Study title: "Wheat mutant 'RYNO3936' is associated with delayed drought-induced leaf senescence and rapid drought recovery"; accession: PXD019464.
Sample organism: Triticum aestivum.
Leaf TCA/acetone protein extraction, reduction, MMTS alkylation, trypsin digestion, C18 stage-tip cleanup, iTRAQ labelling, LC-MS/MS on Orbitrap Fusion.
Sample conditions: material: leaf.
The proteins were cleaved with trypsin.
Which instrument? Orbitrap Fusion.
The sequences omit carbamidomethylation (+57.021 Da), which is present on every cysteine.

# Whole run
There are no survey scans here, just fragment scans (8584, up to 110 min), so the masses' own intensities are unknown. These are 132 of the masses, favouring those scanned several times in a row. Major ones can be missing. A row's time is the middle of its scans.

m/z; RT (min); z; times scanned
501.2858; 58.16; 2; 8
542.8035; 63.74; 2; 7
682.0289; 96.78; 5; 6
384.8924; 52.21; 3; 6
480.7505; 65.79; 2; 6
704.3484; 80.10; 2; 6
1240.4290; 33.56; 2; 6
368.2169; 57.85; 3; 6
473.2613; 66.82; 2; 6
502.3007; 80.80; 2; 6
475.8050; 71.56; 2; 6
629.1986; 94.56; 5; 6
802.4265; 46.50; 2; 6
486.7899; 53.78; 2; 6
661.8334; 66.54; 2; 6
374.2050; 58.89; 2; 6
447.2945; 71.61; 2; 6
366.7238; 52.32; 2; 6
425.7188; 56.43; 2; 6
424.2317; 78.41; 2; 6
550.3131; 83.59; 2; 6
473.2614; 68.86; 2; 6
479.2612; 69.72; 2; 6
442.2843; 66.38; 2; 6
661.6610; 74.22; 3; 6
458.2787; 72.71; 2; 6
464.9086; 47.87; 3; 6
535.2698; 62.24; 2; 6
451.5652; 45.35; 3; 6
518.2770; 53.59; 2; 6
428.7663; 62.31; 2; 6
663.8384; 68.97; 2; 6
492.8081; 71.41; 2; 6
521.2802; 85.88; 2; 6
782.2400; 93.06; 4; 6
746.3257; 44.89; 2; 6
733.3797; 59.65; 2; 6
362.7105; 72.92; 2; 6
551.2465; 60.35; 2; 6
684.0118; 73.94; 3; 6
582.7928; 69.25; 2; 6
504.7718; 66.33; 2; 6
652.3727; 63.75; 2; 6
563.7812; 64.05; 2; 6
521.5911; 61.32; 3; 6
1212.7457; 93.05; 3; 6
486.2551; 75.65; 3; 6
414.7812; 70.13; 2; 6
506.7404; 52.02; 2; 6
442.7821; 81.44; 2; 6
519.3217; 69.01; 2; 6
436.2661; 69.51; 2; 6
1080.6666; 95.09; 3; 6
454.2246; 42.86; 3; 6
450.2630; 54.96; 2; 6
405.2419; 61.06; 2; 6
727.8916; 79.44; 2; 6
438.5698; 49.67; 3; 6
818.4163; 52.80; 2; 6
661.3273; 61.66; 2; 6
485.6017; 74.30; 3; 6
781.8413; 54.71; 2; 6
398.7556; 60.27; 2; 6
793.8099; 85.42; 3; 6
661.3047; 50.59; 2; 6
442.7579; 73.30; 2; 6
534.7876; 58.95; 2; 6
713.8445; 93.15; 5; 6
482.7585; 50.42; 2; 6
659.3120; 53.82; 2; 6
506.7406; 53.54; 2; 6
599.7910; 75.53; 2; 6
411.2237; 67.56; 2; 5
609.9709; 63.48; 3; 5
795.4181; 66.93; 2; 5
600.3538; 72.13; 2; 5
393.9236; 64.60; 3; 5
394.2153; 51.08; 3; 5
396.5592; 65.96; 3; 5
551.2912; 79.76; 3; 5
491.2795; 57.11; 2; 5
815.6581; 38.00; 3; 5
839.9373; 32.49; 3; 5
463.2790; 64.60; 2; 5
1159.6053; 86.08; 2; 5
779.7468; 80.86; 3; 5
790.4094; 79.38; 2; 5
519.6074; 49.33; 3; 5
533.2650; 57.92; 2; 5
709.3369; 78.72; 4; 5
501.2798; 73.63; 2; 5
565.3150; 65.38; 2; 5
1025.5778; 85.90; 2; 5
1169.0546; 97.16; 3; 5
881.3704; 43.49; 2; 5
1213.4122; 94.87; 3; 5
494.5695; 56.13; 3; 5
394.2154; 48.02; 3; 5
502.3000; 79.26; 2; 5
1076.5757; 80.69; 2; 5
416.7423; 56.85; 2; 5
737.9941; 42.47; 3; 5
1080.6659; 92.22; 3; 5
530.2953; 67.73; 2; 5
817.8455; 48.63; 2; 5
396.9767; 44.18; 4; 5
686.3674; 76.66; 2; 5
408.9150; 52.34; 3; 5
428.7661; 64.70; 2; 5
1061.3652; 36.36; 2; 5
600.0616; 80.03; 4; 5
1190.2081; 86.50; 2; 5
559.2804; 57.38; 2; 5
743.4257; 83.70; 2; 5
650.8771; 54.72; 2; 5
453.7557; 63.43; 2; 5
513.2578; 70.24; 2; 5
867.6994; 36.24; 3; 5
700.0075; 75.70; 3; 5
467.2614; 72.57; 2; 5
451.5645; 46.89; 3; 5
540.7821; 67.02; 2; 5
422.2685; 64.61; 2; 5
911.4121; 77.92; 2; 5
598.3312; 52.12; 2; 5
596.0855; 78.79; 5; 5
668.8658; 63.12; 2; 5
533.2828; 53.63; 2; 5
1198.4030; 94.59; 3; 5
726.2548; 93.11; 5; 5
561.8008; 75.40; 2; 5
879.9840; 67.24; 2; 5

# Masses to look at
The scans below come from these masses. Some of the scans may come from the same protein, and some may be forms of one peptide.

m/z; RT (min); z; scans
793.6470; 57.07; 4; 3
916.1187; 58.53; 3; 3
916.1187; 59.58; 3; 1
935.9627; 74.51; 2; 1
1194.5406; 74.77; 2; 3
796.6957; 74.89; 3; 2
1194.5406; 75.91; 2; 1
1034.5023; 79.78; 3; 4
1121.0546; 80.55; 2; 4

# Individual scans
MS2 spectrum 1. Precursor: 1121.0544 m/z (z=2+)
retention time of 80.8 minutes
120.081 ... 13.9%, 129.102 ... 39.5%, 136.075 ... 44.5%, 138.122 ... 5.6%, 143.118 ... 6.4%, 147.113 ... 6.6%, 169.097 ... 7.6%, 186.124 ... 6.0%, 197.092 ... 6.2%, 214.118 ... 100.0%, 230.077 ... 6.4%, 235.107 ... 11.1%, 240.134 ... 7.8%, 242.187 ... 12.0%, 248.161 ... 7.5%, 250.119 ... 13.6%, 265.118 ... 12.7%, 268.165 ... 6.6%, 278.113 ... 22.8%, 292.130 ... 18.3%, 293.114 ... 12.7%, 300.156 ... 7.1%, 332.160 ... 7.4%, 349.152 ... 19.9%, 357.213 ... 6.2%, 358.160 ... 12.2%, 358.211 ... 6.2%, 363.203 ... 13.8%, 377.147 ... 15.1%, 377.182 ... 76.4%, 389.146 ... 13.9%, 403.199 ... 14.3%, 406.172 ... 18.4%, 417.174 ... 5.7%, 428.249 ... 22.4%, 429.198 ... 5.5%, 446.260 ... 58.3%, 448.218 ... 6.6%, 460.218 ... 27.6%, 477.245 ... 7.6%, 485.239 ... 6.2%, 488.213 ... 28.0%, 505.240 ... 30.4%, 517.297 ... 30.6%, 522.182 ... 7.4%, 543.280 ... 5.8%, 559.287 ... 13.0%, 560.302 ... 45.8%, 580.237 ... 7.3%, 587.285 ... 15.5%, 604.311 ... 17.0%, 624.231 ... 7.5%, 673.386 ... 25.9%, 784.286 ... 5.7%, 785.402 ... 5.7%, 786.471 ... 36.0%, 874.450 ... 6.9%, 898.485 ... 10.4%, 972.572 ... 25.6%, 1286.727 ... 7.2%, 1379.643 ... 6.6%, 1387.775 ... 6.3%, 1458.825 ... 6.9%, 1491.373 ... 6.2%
Peak labels:
m/z 517.297: y5
m/z 874.450: y8
m/z 214.118: b2
m/z 377.182: b3
m/z 448.218: b4
m/z 505.240: b5
m/z 604.311: b6
m/z 197.092: b2-NH3
m/z 488.213: b5-NH3
m/z 587.285: b6-NH3
m/z 186.124: a2
m/z 477.245: a5
m/z 292.130: internal YAG
m/z 300.156: internal ALD
m/z 349.152: internal NYA
m/z 357.213: internal KEV
m/z 358.160: internal LDE
m/z 406.172: internal NYAG
m/z 417.174: internal STNN
m/z 428.249: internal KEVA
m/z 429.198: internal ALDE
m/z 136.075: Y immonium
Proposed peptide: VNYAGVSTNNYALDEIKEVAA, probability 0.90
Protein: Uncharacterized protein (LOC123114022, A0A3B6LWV1)
Probable second peptide in the scan: YEDNFDATSNLSVIINPTTK [z=2] - y1 147.113, y2 248.161, b2 293.114, y4 446.260, b4 522.182, y5 560.302, y6 673.386, y7 786.471, y9 972.572, y12 1286.727, y13 1387.775

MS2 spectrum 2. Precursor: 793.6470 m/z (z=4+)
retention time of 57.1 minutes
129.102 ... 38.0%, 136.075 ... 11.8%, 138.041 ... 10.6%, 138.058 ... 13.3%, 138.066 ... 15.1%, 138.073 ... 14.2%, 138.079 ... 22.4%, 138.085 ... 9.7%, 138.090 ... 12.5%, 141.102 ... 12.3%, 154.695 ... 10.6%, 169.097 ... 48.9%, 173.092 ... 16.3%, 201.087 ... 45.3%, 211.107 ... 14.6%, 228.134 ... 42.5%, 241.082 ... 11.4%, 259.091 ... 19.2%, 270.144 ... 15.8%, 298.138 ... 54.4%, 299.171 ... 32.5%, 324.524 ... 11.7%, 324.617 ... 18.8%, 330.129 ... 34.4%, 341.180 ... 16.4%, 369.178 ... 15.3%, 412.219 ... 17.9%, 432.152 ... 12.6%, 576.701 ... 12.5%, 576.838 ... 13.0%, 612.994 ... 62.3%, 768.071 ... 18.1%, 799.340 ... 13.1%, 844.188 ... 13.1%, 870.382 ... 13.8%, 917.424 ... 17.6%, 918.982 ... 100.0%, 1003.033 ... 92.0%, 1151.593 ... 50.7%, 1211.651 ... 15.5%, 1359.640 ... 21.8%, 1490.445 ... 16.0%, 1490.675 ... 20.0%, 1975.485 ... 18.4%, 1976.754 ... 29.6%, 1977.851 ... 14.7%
Peak labels:
m/z 1211.651: y12
m/z 918.982: y18++
m/z 612.994: y18+++
m/z 1003.033: y20++
m/z 1151.593: y23++
m/z 768.071: y23+++
m/z 201.087: b2
m/z 330.129: b3
m/z 799.340: b8
m/z 870.382: b9
m/z 129.102: y1-H2O
m/z 173.092: a2
m/z 141.102: internal AP-CO
m/z 169.097: internal AP
m/z 241.082: internal EE-H2O
m/z 259.091: internal EE
m/z 270.144: internal PTA
m/z 298.138: internal PAE
m/z 341.180: internal PTAA
m/z 369.178: internal APAE
m/z 412.219: internal PTAAA
Proposed peptide: AEEEPTAAAPAEPAPAAEEKPEAAVATKEPAK, probability 0.60
Protein: Uncharacterized protein (LOC123114022, A0A3B6LWV1), if the peptide is right

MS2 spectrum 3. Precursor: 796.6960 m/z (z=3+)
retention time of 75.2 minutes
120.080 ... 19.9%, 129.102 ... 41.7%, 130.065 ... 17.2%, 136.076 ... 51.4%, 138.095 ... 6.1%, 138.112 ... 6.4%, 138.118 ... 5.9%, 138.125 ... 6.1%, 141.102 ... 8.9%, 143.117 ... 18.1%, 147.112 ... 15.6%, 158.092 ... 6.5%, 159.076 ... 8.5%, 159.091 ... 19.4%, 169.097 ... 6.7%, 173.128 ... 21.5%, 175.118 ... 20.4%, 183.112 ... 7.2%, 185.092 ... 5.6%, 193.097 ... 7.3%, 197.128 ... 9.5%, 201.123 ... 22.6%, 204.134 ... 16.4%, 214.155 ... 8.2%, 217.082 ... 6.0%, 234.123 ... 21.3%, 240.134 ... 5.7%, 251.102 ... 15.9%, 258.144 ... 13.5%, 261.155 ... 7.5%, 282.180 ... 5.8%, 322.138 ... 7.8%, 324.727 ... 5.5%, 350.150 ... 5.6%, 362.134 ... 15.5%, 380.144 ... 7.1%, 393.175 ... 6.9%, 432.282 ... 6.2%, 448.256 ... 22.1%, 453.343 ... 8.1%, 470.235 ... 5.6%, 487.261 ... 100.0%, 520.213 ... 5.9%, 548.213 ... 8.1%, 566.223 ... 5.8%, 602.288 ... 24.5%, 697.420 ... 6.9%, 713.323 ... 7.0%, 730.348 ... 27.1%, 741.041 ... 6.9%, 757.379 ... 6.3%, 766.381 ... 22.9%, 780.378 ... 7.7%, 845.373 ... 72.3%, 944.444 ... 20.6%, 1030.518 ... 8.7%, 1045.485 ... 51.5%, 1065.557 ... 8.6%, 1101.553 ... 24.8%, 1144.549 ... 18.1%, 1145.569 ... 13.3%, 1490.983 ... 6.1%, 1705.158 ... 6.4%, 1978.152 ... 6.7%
Peak labels:
m/z 175.118: y1
m/z 487.261: y4
m/z 602.288: y5
m/z 730.348: y6
m/z 845.373: y7
m/z 944.444: y8
m/z 1045.485: y9
m/z 1144.549: y10
m/z 217.082: b2
m/z 380.144: b3
m/z 566.223: b4
m/z 158.092: y1-NH3
m/z 470.235: y4-NH3
m/z 713.323: y6-NH3
m/z 362.134: b3-H2O
m/z 548.213: b4-H2O
m/z 159.076: internal GT
m/z 173.128: internal VT-CO
m/z 183.112: internal VT-H2O
m/z 201.123: internal VT
m/z 251.102: internal SY
m/z 350.150: internal YW
m/z 136.076: Y immonium
m/z 159.091: W immonium
Proposed peptide: ESYWYNGTGSVVTVDQDPNTR, probability 0.99
Protein: Uncharacterized protein (LOC123114022, A0A3B6LWV1)

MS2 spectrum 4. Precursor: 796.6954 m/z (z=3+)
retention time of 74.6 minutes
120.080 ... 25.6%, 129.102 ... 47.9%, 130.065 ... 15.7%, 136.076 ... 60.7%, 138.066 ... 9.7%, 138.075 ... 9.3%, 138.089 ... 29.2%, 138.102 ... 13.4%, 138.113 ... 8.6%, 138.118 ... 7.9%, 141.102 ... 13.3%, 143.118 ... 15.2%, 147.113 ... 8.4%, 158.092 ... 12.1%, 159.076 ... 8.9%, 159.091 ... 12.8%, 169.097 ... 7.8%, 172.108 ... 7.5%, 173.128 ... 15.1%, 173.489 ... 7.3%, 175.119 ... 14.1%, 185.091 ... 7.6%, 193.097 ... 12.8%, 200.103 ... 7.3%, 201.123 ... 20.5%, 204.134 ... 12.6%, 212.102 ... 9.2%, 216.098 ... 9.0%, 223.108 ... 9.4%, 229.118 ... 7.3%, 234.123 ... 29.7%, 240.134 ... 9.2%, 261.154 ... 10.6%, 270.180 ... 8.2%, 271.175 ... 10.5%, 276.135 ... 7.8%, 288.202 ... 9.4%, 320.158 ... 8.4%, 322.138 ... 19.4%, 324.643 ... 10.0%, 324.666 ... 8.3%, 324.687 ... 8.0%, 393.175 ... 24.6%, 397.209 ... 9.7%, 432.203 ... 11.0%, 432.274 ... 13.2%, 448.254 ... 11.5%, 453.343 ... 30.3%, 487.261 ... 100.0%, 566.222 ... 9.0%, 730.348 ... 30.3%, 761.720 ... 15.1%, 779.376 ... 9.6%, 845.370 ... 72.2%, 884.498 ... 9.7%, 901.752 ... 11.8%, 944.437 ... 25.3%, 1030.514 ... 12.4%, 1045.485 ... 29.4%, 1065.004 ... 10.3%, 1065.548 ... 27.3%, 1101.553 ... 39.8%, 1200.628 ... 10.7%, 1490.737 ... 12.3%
The same precursor as scan 3. Shared peaks include that scan's b4, y1, y4, y6, y7, y8 and y9.
Peak labels:
m/z 175.119: y1
m/z 487.261: y4
m/z 730.348: y6
m/z 845.370: y7
m/z 944.437: y8
m/z 1045.485: y9
m/z 566.222: b4
m/z 158.092: y1-NH3
m/z 216.098: internal GTG
m/z 136.076: Y immonium
m/z 159.091: W immonium
Proposed peptide: ESYWYNGTGSVVTVDQDPNTR, probability 0.90
Protein: Uncharacterized protein (LOC123114022, A0A3B6LWV1)

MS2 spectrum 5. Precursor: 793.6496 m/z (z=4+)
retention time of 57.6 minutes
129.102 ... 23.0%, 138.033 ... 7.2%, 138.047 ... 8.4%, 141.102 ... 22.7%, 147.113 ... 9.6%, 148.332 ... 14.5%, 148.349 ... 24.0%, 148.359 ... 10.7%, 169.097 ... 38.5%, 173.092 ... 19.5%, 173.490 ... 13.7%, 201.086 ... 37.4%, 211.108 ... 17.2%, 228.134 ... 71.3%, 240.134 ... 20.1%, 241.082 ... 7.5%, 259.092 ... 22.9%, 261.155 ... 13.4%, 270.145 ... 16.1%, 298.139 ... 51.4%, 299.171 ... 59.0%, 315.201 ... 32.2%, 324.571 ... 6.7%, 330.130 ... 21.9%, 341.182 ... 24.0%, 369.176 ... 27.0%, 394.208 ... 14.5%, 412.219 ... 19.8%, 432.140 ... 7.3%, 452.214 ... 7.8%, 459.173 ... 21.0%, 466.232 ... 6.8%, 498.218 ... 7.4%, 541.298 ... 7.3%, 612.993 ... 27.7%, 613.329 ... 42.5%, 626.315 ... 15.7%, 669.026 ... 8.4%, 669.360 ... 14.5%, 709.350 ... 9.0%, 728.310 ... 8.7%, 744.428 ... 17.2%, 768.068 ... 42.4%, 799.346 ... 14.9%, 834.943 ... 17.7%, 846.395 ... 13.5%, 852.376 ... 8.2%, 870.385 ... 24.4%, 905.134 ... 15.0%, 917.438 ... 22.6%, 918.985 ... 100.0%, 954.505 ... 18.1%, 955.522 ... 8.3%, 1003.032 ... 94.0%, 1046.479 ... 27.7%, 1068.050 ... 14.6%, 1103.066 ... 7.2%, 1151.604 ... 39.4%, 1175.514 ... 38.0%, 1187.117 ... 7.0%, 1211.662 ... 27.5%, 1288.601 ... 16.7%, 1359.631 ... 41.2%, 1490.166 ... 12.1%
Peak labels:
m/z 147.113: y1
m/z 315.201: y3
m/z 744.428: y7
m/z 1211.662: y12
m/z 834.943: y16++
m/z 918.985: y18++
m/z 612.993: y18+++
m/z 954.505: y19++
m/z 1003.032: y20++
m/z 669.026: y20+++
m/z 1103.066: y22++
m/z 1151.604: y23++
m/z 768.068: y23+++
m/z 1187.117: y24++
m/z 905.134: y28+++
m/z 201.086: b2
m/z 330.130: b3
m/z 459.173: b4
m/z 728.310: b7
m/z 799.346: b8
m/z 870.385: b9
m/z 129.102: y1-H2O
m/z 852.376: b9-H2O
m/z 173.092: a2
m/z 141.102: internal AP-CO
m/z 169.097: internal AP
m/z 240.134: internal AAP
m/z 241.082: internal EE-H2O
m/z 259.092: internal EE
m/z 270.145: internal PTA
m/z 298.139: internal PAE
m/z 341.182: internal PTAA
m/z 369.176: internal APAE
m/z 412.219: internal PTAAA
m/z 466.232: internal PAEPA
m/z 498.218: internal PAAEE
m/z 626.315: internal PAAEEK
m/z 613.329: y18+++ isotope
m/z 669.360: y20+++ isotope
Proposed peptide: AEEEPTAAAPAEPAPAAEEKPEAAVATKEPAK, probability 0.90
Protein: Uncharacterized protein (LOC123114022, A0A3B6LWV1)
Probable second peptide in the scan: VQALEEANNDLENK [z=2] - b2 228.134, y2 261.155, b3 299.171, b5 541.298, y7 846.395, y8 917.438, y9 1046.479, y10 1175.514, y11 1288.601, y12 1359.631

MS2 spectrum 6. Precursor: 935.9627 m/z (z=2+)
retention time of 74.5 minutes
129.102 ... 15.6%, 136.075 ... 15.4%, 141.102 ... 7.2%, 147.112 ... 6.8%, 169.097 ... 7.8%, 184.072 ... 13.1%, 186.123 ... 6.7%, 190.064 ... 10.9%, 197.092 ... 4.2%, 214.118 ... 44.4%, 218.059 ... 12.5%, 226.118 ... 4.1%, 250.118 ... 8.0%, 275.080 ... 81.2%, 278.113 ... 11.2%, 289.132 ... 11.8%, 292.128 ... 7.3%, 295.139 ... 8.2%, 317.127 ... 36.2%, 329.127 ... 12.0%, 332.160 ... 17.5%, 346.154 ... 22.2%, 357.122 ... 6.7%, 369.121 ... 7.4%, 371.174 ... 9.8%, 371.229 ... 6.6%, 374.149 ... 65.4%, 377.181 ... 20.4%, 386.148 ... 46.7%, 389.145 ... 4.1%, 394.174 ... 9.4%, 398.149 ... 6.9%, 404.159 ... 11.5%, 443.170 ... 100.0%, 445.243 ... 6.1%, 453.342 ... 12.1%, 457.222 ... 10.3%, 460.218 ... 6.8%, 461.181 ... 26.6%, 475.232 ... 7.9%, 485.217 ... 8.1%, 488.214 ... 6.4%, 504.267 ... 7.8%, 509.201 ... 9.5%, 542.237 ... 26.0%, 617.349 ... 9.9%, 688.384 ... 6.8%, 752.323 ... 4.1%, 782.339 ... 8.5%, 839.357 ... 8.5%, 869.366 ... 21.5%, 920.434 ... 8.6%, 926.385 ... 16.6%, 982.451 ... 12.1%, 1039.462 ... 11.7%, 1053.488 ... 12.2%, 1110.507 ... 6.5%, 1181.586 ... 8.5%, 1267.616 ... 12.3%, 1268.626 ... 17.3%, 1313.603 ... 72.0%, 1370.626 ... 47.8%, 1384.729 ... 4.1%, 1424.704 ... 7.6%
Against scan 1, the neutral mass is about 370.18 Da lighter. Recurring here: scan 1's b2 and b3. Shifted by that mass: that scan's y5 to 147.112 (y1 here), y8 to 504.267 (y4 here).
Peak labels:
m/z 147.112: y1
m/z 504.267: y4
m/z 617.349: y5
m/z 688.384: y6
m/z 1267.616: y11
m/z 214.118: b2
m/z 377.181: b3
m/z 129.102: y1-H2O
m/z 371.229: y3-H2O
m/z 197.092: b2-NH3
m/z 488.214: b5-NH3
m/z 186.123: a2
m/z 136.075: Y immonium
m/z 1268.626: y11 isotope
Proposed peptide: VNYAGVSTNNYALDEIK, probability 0.90
Protein: Uncharacterized protein (LOC123114022, A0A3B6LWV1)

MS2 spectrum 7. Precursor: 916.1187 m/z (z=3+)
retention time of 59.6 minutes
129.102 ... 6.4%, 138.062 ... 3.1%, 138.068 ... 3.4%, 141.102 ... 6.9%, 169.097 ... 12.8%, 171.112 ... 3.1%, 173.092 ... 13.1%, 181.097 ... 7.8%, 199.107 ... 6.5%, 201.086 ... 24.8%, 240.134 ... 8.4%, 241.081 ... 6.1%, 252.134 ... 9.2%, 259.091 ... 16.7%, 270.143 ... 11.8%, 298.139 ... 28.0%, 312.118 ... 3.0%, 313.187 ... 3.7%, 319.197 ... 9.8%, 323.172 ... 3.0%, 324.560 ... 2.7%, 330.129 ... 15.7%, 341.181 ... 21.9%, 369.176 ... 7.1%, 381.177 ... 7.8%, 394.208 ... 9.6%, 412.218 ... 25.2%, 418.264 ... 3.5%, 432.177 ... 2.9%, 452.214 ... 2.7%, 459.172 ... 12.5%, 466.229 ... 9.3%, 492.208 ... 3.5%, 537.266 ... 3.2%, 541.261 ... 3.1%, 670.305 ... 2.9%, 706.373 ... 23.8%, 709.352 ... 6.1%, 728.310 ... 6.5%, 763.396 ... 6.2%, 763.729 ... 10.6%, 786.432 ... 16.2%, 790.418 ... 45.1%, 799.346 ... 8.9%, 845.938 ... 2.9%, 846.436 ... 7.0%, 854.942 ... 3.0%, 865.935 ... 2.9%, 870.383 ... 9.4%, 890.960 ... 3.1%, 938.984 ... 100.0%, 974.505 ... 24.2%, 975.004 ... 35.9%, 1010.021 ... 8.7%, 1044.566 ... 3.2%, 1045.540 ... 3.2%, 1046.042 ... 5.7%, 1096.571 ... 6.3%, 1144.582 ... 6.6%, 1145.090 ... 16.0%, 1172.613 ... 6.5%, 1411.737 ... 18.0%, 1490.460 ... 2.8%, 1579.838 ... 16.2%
Relative to scan 5, this peptide measures about 425.24 Da lighter. The peaks in common include scan 5's b2, b3, b4, b7, b8 and b9. Shifted by that mass, divided by the ion's charge: that scan's y7 to 319.197 (y3 here), y12 to 786.432 (y8 here), y18++ to 706.373 (y14++ here), y20++ to 790.418 (y16++ here), y23++ to 938.984 (y19++ here).
Peak labels:
m/z 319.197: y3
m/z 418.264: y4
m/z 786.432: y8
m/z 1172.613: y11
m/z 1411.737: y14
m/z 706.373: y14++
m/z 1579.838: y16
m/z 790.418: y16++
m/z 854.942: y17++
m/z 938.984: y19++
m/z 974.505: y20++
m/z 1010.021: y21++
m/z 1045.540: y22++
m/z 1144.582: y24++
m/z 201.086: b2
m/z 330.129: b3
m/z 459.172: b4
m/z 728.310: b7
m/z 799.346: b8
m/z 870.383: b9
m/z 129.102: y1-H2O
m/z 845.938: y17-H2O++
m/z 312.118: b3-H2O
m/z 173.092: a2
m/z 141.102: internal AP-CO
m/z 169.097: internal AP
m/z 171.112: internal AV
m/z 181.097: internal PT-H2O
m/z 199.107: internal PT
m/z 240.134: internal AAP
m/z 241.081: internal EE-H2O
m/z 252.134: internal PTA-H2O
m/z 259.091: internal EE
m/z 270.143: internal PTA
m/z 298.139: internal PAE
m/z 313.187: internal AAVA
m/z 341.181: internal PTAA
m/z 369.176: internal APAE
m/z 412.218: internal PTAAA
m/z 466.229: internal PAEPA
m/z 537.266: internal PAPAAE
m/z 975.004: y20++ isotope
m/z 1046.042: y22++ isotope
m/z 1145.090: y24++ isotope
Proposed peptide: AEEEPTAAAPAEPAPAAEEKPEAAVATK, probability 0.99
Protein: Uncharacterized protein (LOC123114022, A0A3B6LWV1)

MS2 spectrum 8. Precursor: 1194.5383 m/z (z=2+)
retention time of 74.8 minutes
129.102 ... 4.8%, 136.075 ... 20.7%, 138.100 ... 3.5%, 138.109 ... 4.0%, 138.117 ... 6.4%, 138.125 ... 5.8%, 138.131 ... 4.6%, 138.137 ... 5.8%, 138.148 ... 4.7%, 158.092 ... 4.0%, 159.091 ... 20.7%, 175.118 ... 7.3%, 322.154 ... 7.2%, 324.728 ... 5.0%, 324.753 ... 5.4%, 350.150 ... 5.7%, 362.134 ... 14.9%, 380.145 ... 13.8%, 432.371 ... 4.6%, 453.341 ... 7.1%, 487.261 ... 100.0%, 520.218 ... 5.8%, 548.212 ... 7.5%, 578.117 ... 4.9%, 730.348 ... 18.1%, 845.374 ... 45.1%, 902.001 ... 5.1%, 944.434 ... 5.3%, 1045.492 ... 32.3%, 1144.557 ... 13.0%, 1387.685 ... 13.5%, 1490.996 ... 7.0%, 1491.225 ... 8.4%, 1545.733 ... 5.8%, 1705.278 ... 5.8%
The same neutral mass as scan 4, in a different charge state and at about the same time. The peaks in common include that scan's y1, y4, y6, y7, y8 and y9.
Peak labels:
m/z 175.118: y1
m/z 487.261: y4
m/z 730.348: y6
m/z 845.374: y7
m/z 944.434: y8
m/z 1045.492: y9
m/z 1144.557: y10
m/z 1387.685: y13
m/z 1545.733: y15
m/z 380.145: b3
m/z 158.092: y1-NH3
m/z 362.134: b3-H2O
m/z 548.212: b4-H2O
m/z 322.154: internal YW-CO
m/z 350.150: internal YW
m/z 136.075: Y immonium
m/z 159.091: W immonium
Proposed peptide: ESYWYNGTGSVVTVDQDPNTR, probability 0.99
Protein: Uncharacterized protein (LOC123114022, A0A3B6LWV1)

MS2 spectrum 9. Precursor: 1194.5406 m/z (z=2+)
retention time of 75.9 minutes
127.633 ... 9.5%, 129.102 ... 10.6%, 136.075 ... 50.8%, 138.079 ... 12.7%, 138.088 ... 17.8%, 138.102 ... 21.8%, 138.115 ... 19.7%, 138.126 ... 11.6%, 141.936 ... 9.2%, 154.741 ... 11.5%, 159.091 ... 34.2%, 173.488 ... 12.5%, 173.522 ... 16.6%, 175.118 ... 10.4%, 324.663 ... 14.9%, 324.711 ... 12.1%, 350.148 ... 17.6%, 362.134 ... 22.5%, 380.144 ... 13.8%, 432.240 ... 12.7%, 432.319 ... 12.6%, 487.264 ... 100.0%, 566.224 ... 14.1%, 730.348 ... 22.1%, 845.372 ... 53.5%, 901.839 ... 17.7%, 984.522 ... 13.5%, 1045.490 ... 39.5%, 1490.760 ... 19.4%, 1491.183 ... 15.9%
Same neutral mass as scan 3, in a different charge state. Recurring here: scan 3's b3, b4, y1, y4, y6, y7 and y9.
Peak labels:
m/z 175.118: y1
m/z 487.264: y4
m/z 730.348: y6
m/z 845.372: y7
m/z 1045.490: y9
m/z 380.144: b3
m/z 566.224: b4
m/z 362.134: b3-H2O
m/z 350.148: internal YW
m/z 136.075: Y immonium
m/z 159.091: W immonium
Proposed peptide: ESYWYNGTGSVVTVDQDPNTR, probability 0.90
Protein: Uncharacterized protein (LOC123114022, A0A3B6LWV1)

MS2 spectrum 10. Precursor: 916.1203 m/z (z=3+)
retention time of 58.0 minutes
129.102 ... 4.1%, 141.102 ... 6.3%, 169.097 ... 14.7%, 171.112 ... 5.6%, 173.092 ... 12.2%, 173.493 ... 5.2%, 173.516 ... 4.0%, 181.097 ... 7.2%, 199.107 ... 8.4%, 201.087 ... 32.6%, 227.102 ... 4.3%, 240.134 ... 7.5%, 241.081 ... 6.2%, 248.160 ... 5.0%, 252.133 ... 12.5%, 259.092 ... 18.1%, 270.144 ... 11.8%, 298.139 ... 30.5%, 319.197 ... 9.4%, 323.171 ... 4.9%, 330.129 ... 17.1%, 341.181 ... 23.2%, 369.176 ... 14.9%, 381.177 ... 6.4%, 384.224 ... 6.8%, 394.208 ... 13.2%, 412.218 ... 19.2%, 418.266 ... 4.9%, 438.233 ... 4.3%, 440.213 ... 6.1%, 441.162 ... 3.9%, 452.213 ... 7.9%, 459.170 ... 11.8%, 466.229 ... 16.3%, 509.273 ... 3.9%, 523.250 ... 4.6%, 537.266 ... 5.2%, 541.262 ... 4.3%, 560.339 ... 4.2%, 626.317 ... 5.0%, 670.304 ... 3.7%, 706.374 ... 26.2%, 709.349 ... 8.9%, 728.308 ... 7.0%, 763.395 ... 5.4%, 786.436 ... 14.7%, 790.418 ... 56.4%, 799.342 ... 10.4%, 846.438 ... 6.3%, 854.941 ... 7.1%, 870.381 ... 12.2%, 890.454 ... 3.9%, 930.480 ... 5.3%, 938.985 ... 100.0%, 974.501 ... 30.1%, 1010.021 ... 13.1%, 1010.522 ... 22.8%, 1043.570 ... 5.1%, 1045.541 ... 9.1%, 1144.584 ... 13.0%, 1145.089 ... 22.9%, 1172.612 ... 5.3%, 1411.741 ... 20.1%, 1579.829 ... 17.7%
The same precursor as scan 7, but 2 min earlier. Recurring here: that scan's y16, y16++, y17++, y19++, y20++, y21++, y22++ and y24++.
Peak labels:
m/z 248.160: y2
m/z 319.197: y3
m/z 418.266: y4
m/z 560.339: y6
m/z 786.436: y8
m/z 1043.570: y10
m/z 1172.612: y11
m/z 1411.741: y14
m/z 706.374: y14++
m/z 1579.829: y16
m/z 790.418: y16++
m/z 854.941: y17++
m/z 890.454: y18++
m/z 938.985: y19++
m/z 974.501: y20++
m/z 1010.021: y21++
m/z 1045.541: y22++
m/z 1144.584: y24++
m/z 201.087: b2
m/z 330.129: b3
m/z 459.170: b4
m/z 728.308: b7
m/z 799.342: b8
m/z 870.381: b9
m/z 129.102: y1-H2O
m/z 441.162: b4-H2O
m/z 173.092: a2
m/z 141.102: internal AP-CO
m/z 169.097: internal AP
m/z 171.112: internal AV
m/z 181.097: internal PT-H2O
m/z 199.107: internal PT
m/z 227.102: internal EP
m/z 240.134: internal AAP
m/z 241.081: internal EE-H2O
m/z 252.133: internal PTA-H2O
m/z 259.092: internal EE
m/z 270.144: internal PTA
m/z 298.139: internal PAE
m/z 341.181: internal PTAA
m/z 369.176: internal APAE
m/z 412.218: internal PTAAA
m/z 466.229: internal PAEPA
m/z 509.273: internal PTAAAP
m/z 537.266: internal PAPAAE
m/z 626.317: internal PAAEEK
m/z 1010.522: y21++ isotope
m/z 1145.089: y24++ isotope
Proposed peptide: AEEEPTAAAPAEPAPAAEEKPEAAVATK, probability 0.99
Protein: Uncharacterized protein (LOC123114022, A0A3B6LWV1)

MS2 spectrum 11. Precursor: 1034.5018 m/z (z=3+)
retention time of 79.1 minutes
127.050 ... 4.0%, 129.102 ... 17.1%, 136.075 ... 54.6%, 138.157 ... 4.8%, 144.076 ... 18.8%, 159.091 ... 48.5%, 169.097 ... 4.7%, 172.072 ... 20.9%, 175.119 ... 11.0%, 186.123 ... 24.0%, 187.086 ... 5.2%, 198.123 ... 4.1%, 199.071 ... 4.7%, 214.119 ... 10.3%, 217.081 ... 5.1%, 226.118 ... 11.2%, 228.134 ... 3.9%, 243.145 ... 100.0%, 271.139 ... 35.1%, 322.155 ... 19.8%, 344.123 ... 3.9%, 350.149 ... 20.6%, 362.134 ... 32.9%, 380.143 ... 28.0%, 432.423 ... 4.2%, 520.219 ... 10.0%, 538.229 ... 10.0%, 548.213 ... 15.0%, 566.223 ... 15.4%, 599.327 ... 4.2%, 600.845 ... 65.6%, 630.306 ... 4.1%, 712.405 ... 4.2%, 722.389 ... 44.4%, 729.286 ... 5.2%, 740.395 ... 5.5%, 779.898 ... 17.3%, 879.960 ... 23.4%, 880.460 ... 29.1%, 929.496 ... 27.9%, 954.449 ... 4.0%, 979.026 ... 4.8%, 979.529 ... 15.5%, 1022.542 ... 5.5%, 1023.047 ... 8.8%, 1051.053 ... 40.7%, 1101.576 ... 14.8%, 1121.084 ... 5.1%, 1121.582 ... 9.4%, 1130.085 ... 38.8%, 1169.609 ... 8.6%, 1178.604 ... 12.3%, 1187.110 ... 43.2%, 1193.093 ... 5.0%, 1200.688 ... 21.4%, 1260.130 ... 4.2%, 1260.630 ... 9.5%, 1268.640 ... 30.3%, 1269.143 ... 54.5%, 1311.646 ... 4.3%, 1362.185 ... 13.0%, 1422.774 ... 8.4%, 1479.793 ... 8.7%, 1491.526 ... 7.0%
Against scan 9, this peptide measures about 713.42 Da heavier. The peaks in common include scan 9's b3, b4 and y1. Shifted by that mass: that scan's y4 to 1200.688 (y10 here).
Peak labels:
m/z 175.119: y1
m/z 1200.688: y10
m/z 600.845: y10++
m/z 722.389: y12++
m/z 779.898: y13++
m/z 879.960: y15++
m/z 929.496: y16++
m/z 979.026: y17++
m/z 1022.542: y18++
m/z 1051.053: y19++
m/z 1101.576: y20++
m/z 1130.085: y21++
m/z 1187.110: y22++
m/z 1268.640: y23++
m/z 217.081: b2
m/z 380.143: b3
m/z 566.223: b4
m/z 729.286: b5
m/z 1121.084: y21-H2O++
m/z 1121.582: y21-NH3++
m/z 1178.604: y22-NH3++
m/z 1260.130: y23-NH3++
m/z 199.071: b2-H2O
m/z 362.134: b3-H2O
m/z 548.213: b4-H2O
m/z 538.229: a4
m/z 144.076: internal NG-CO
m/z 172.072: internal NG
m/z 322.155: internal YW-CO
m/z 350.149: internal YW
m/z 136.075: Y immonium
m/z 159.091: W immonium
m/z 880.460: y15++ isotope
m/z 1023.047: y18++ isotope
m/z 1260.630: y23-NH3++ isotope
m/z 1269.143: y23++ isotope
Proposed peptide: ESYWYNGTGSVVTVDQDPNTRYPVVVR, probability 0.99
Protein: Uncharacterized protein (LOC123114022, A0A3B6LWV1)

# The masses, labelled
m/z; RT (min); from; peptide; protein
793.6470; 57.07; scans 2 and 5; AEEEPTAAAPAEPAPAAEEKPEAAVATKEPAK; Uncharacterized protein (A0A3B6LWV1)
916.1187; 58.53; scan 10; AEEEPTAAAPAEPAPAAEEKPEAAVATK; Uncharacterized protein (A0A3B6LWV1)
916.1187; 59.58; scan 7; AEEEPTAAAPAEPAPAAEEKPEAAVATK; Uncharacterized protein (A0A3B6LWV1)
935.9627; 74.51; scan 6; VNYAGVSTNNYALDEIK; Uncharacterized protein (A0A3B6LWV1)
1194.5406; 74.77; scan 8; ESYWYNGTGSVVTVDQDPNTR; Uncharacterized protein (A0A3B6LWV1)
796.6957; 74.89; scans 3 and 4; ESYWYNGTGSVVTVDQDPNTR; Uncharacterized protein (A0A3B6LWV1)
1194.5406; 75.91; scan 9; ESYWYNGTGSVVTVDQDPNTR; Uncharacterized protein (A0A3B6LWV1)
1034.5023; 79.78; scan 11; ESYWYNGTGSVVTVDQDPNTRYPVVVR; Uncharacterized protein (A0A3B6LWV1)
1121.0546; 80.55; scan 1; VNYAGVSTNNYALDEIKEVAA; Uncharacterized protein (A0A3B6LWV1)

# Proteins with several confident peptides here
- Scans 1, 3, 4, 5, 6, 7, 8, 9, 10 and 11: 6 peptides of Uncharacterized protein (LOC123114022, A0A3B6LWV1). These scans cover residues 47-78, 98-124 and 128-148 of its 148 residues. Scan 2 may belong here too.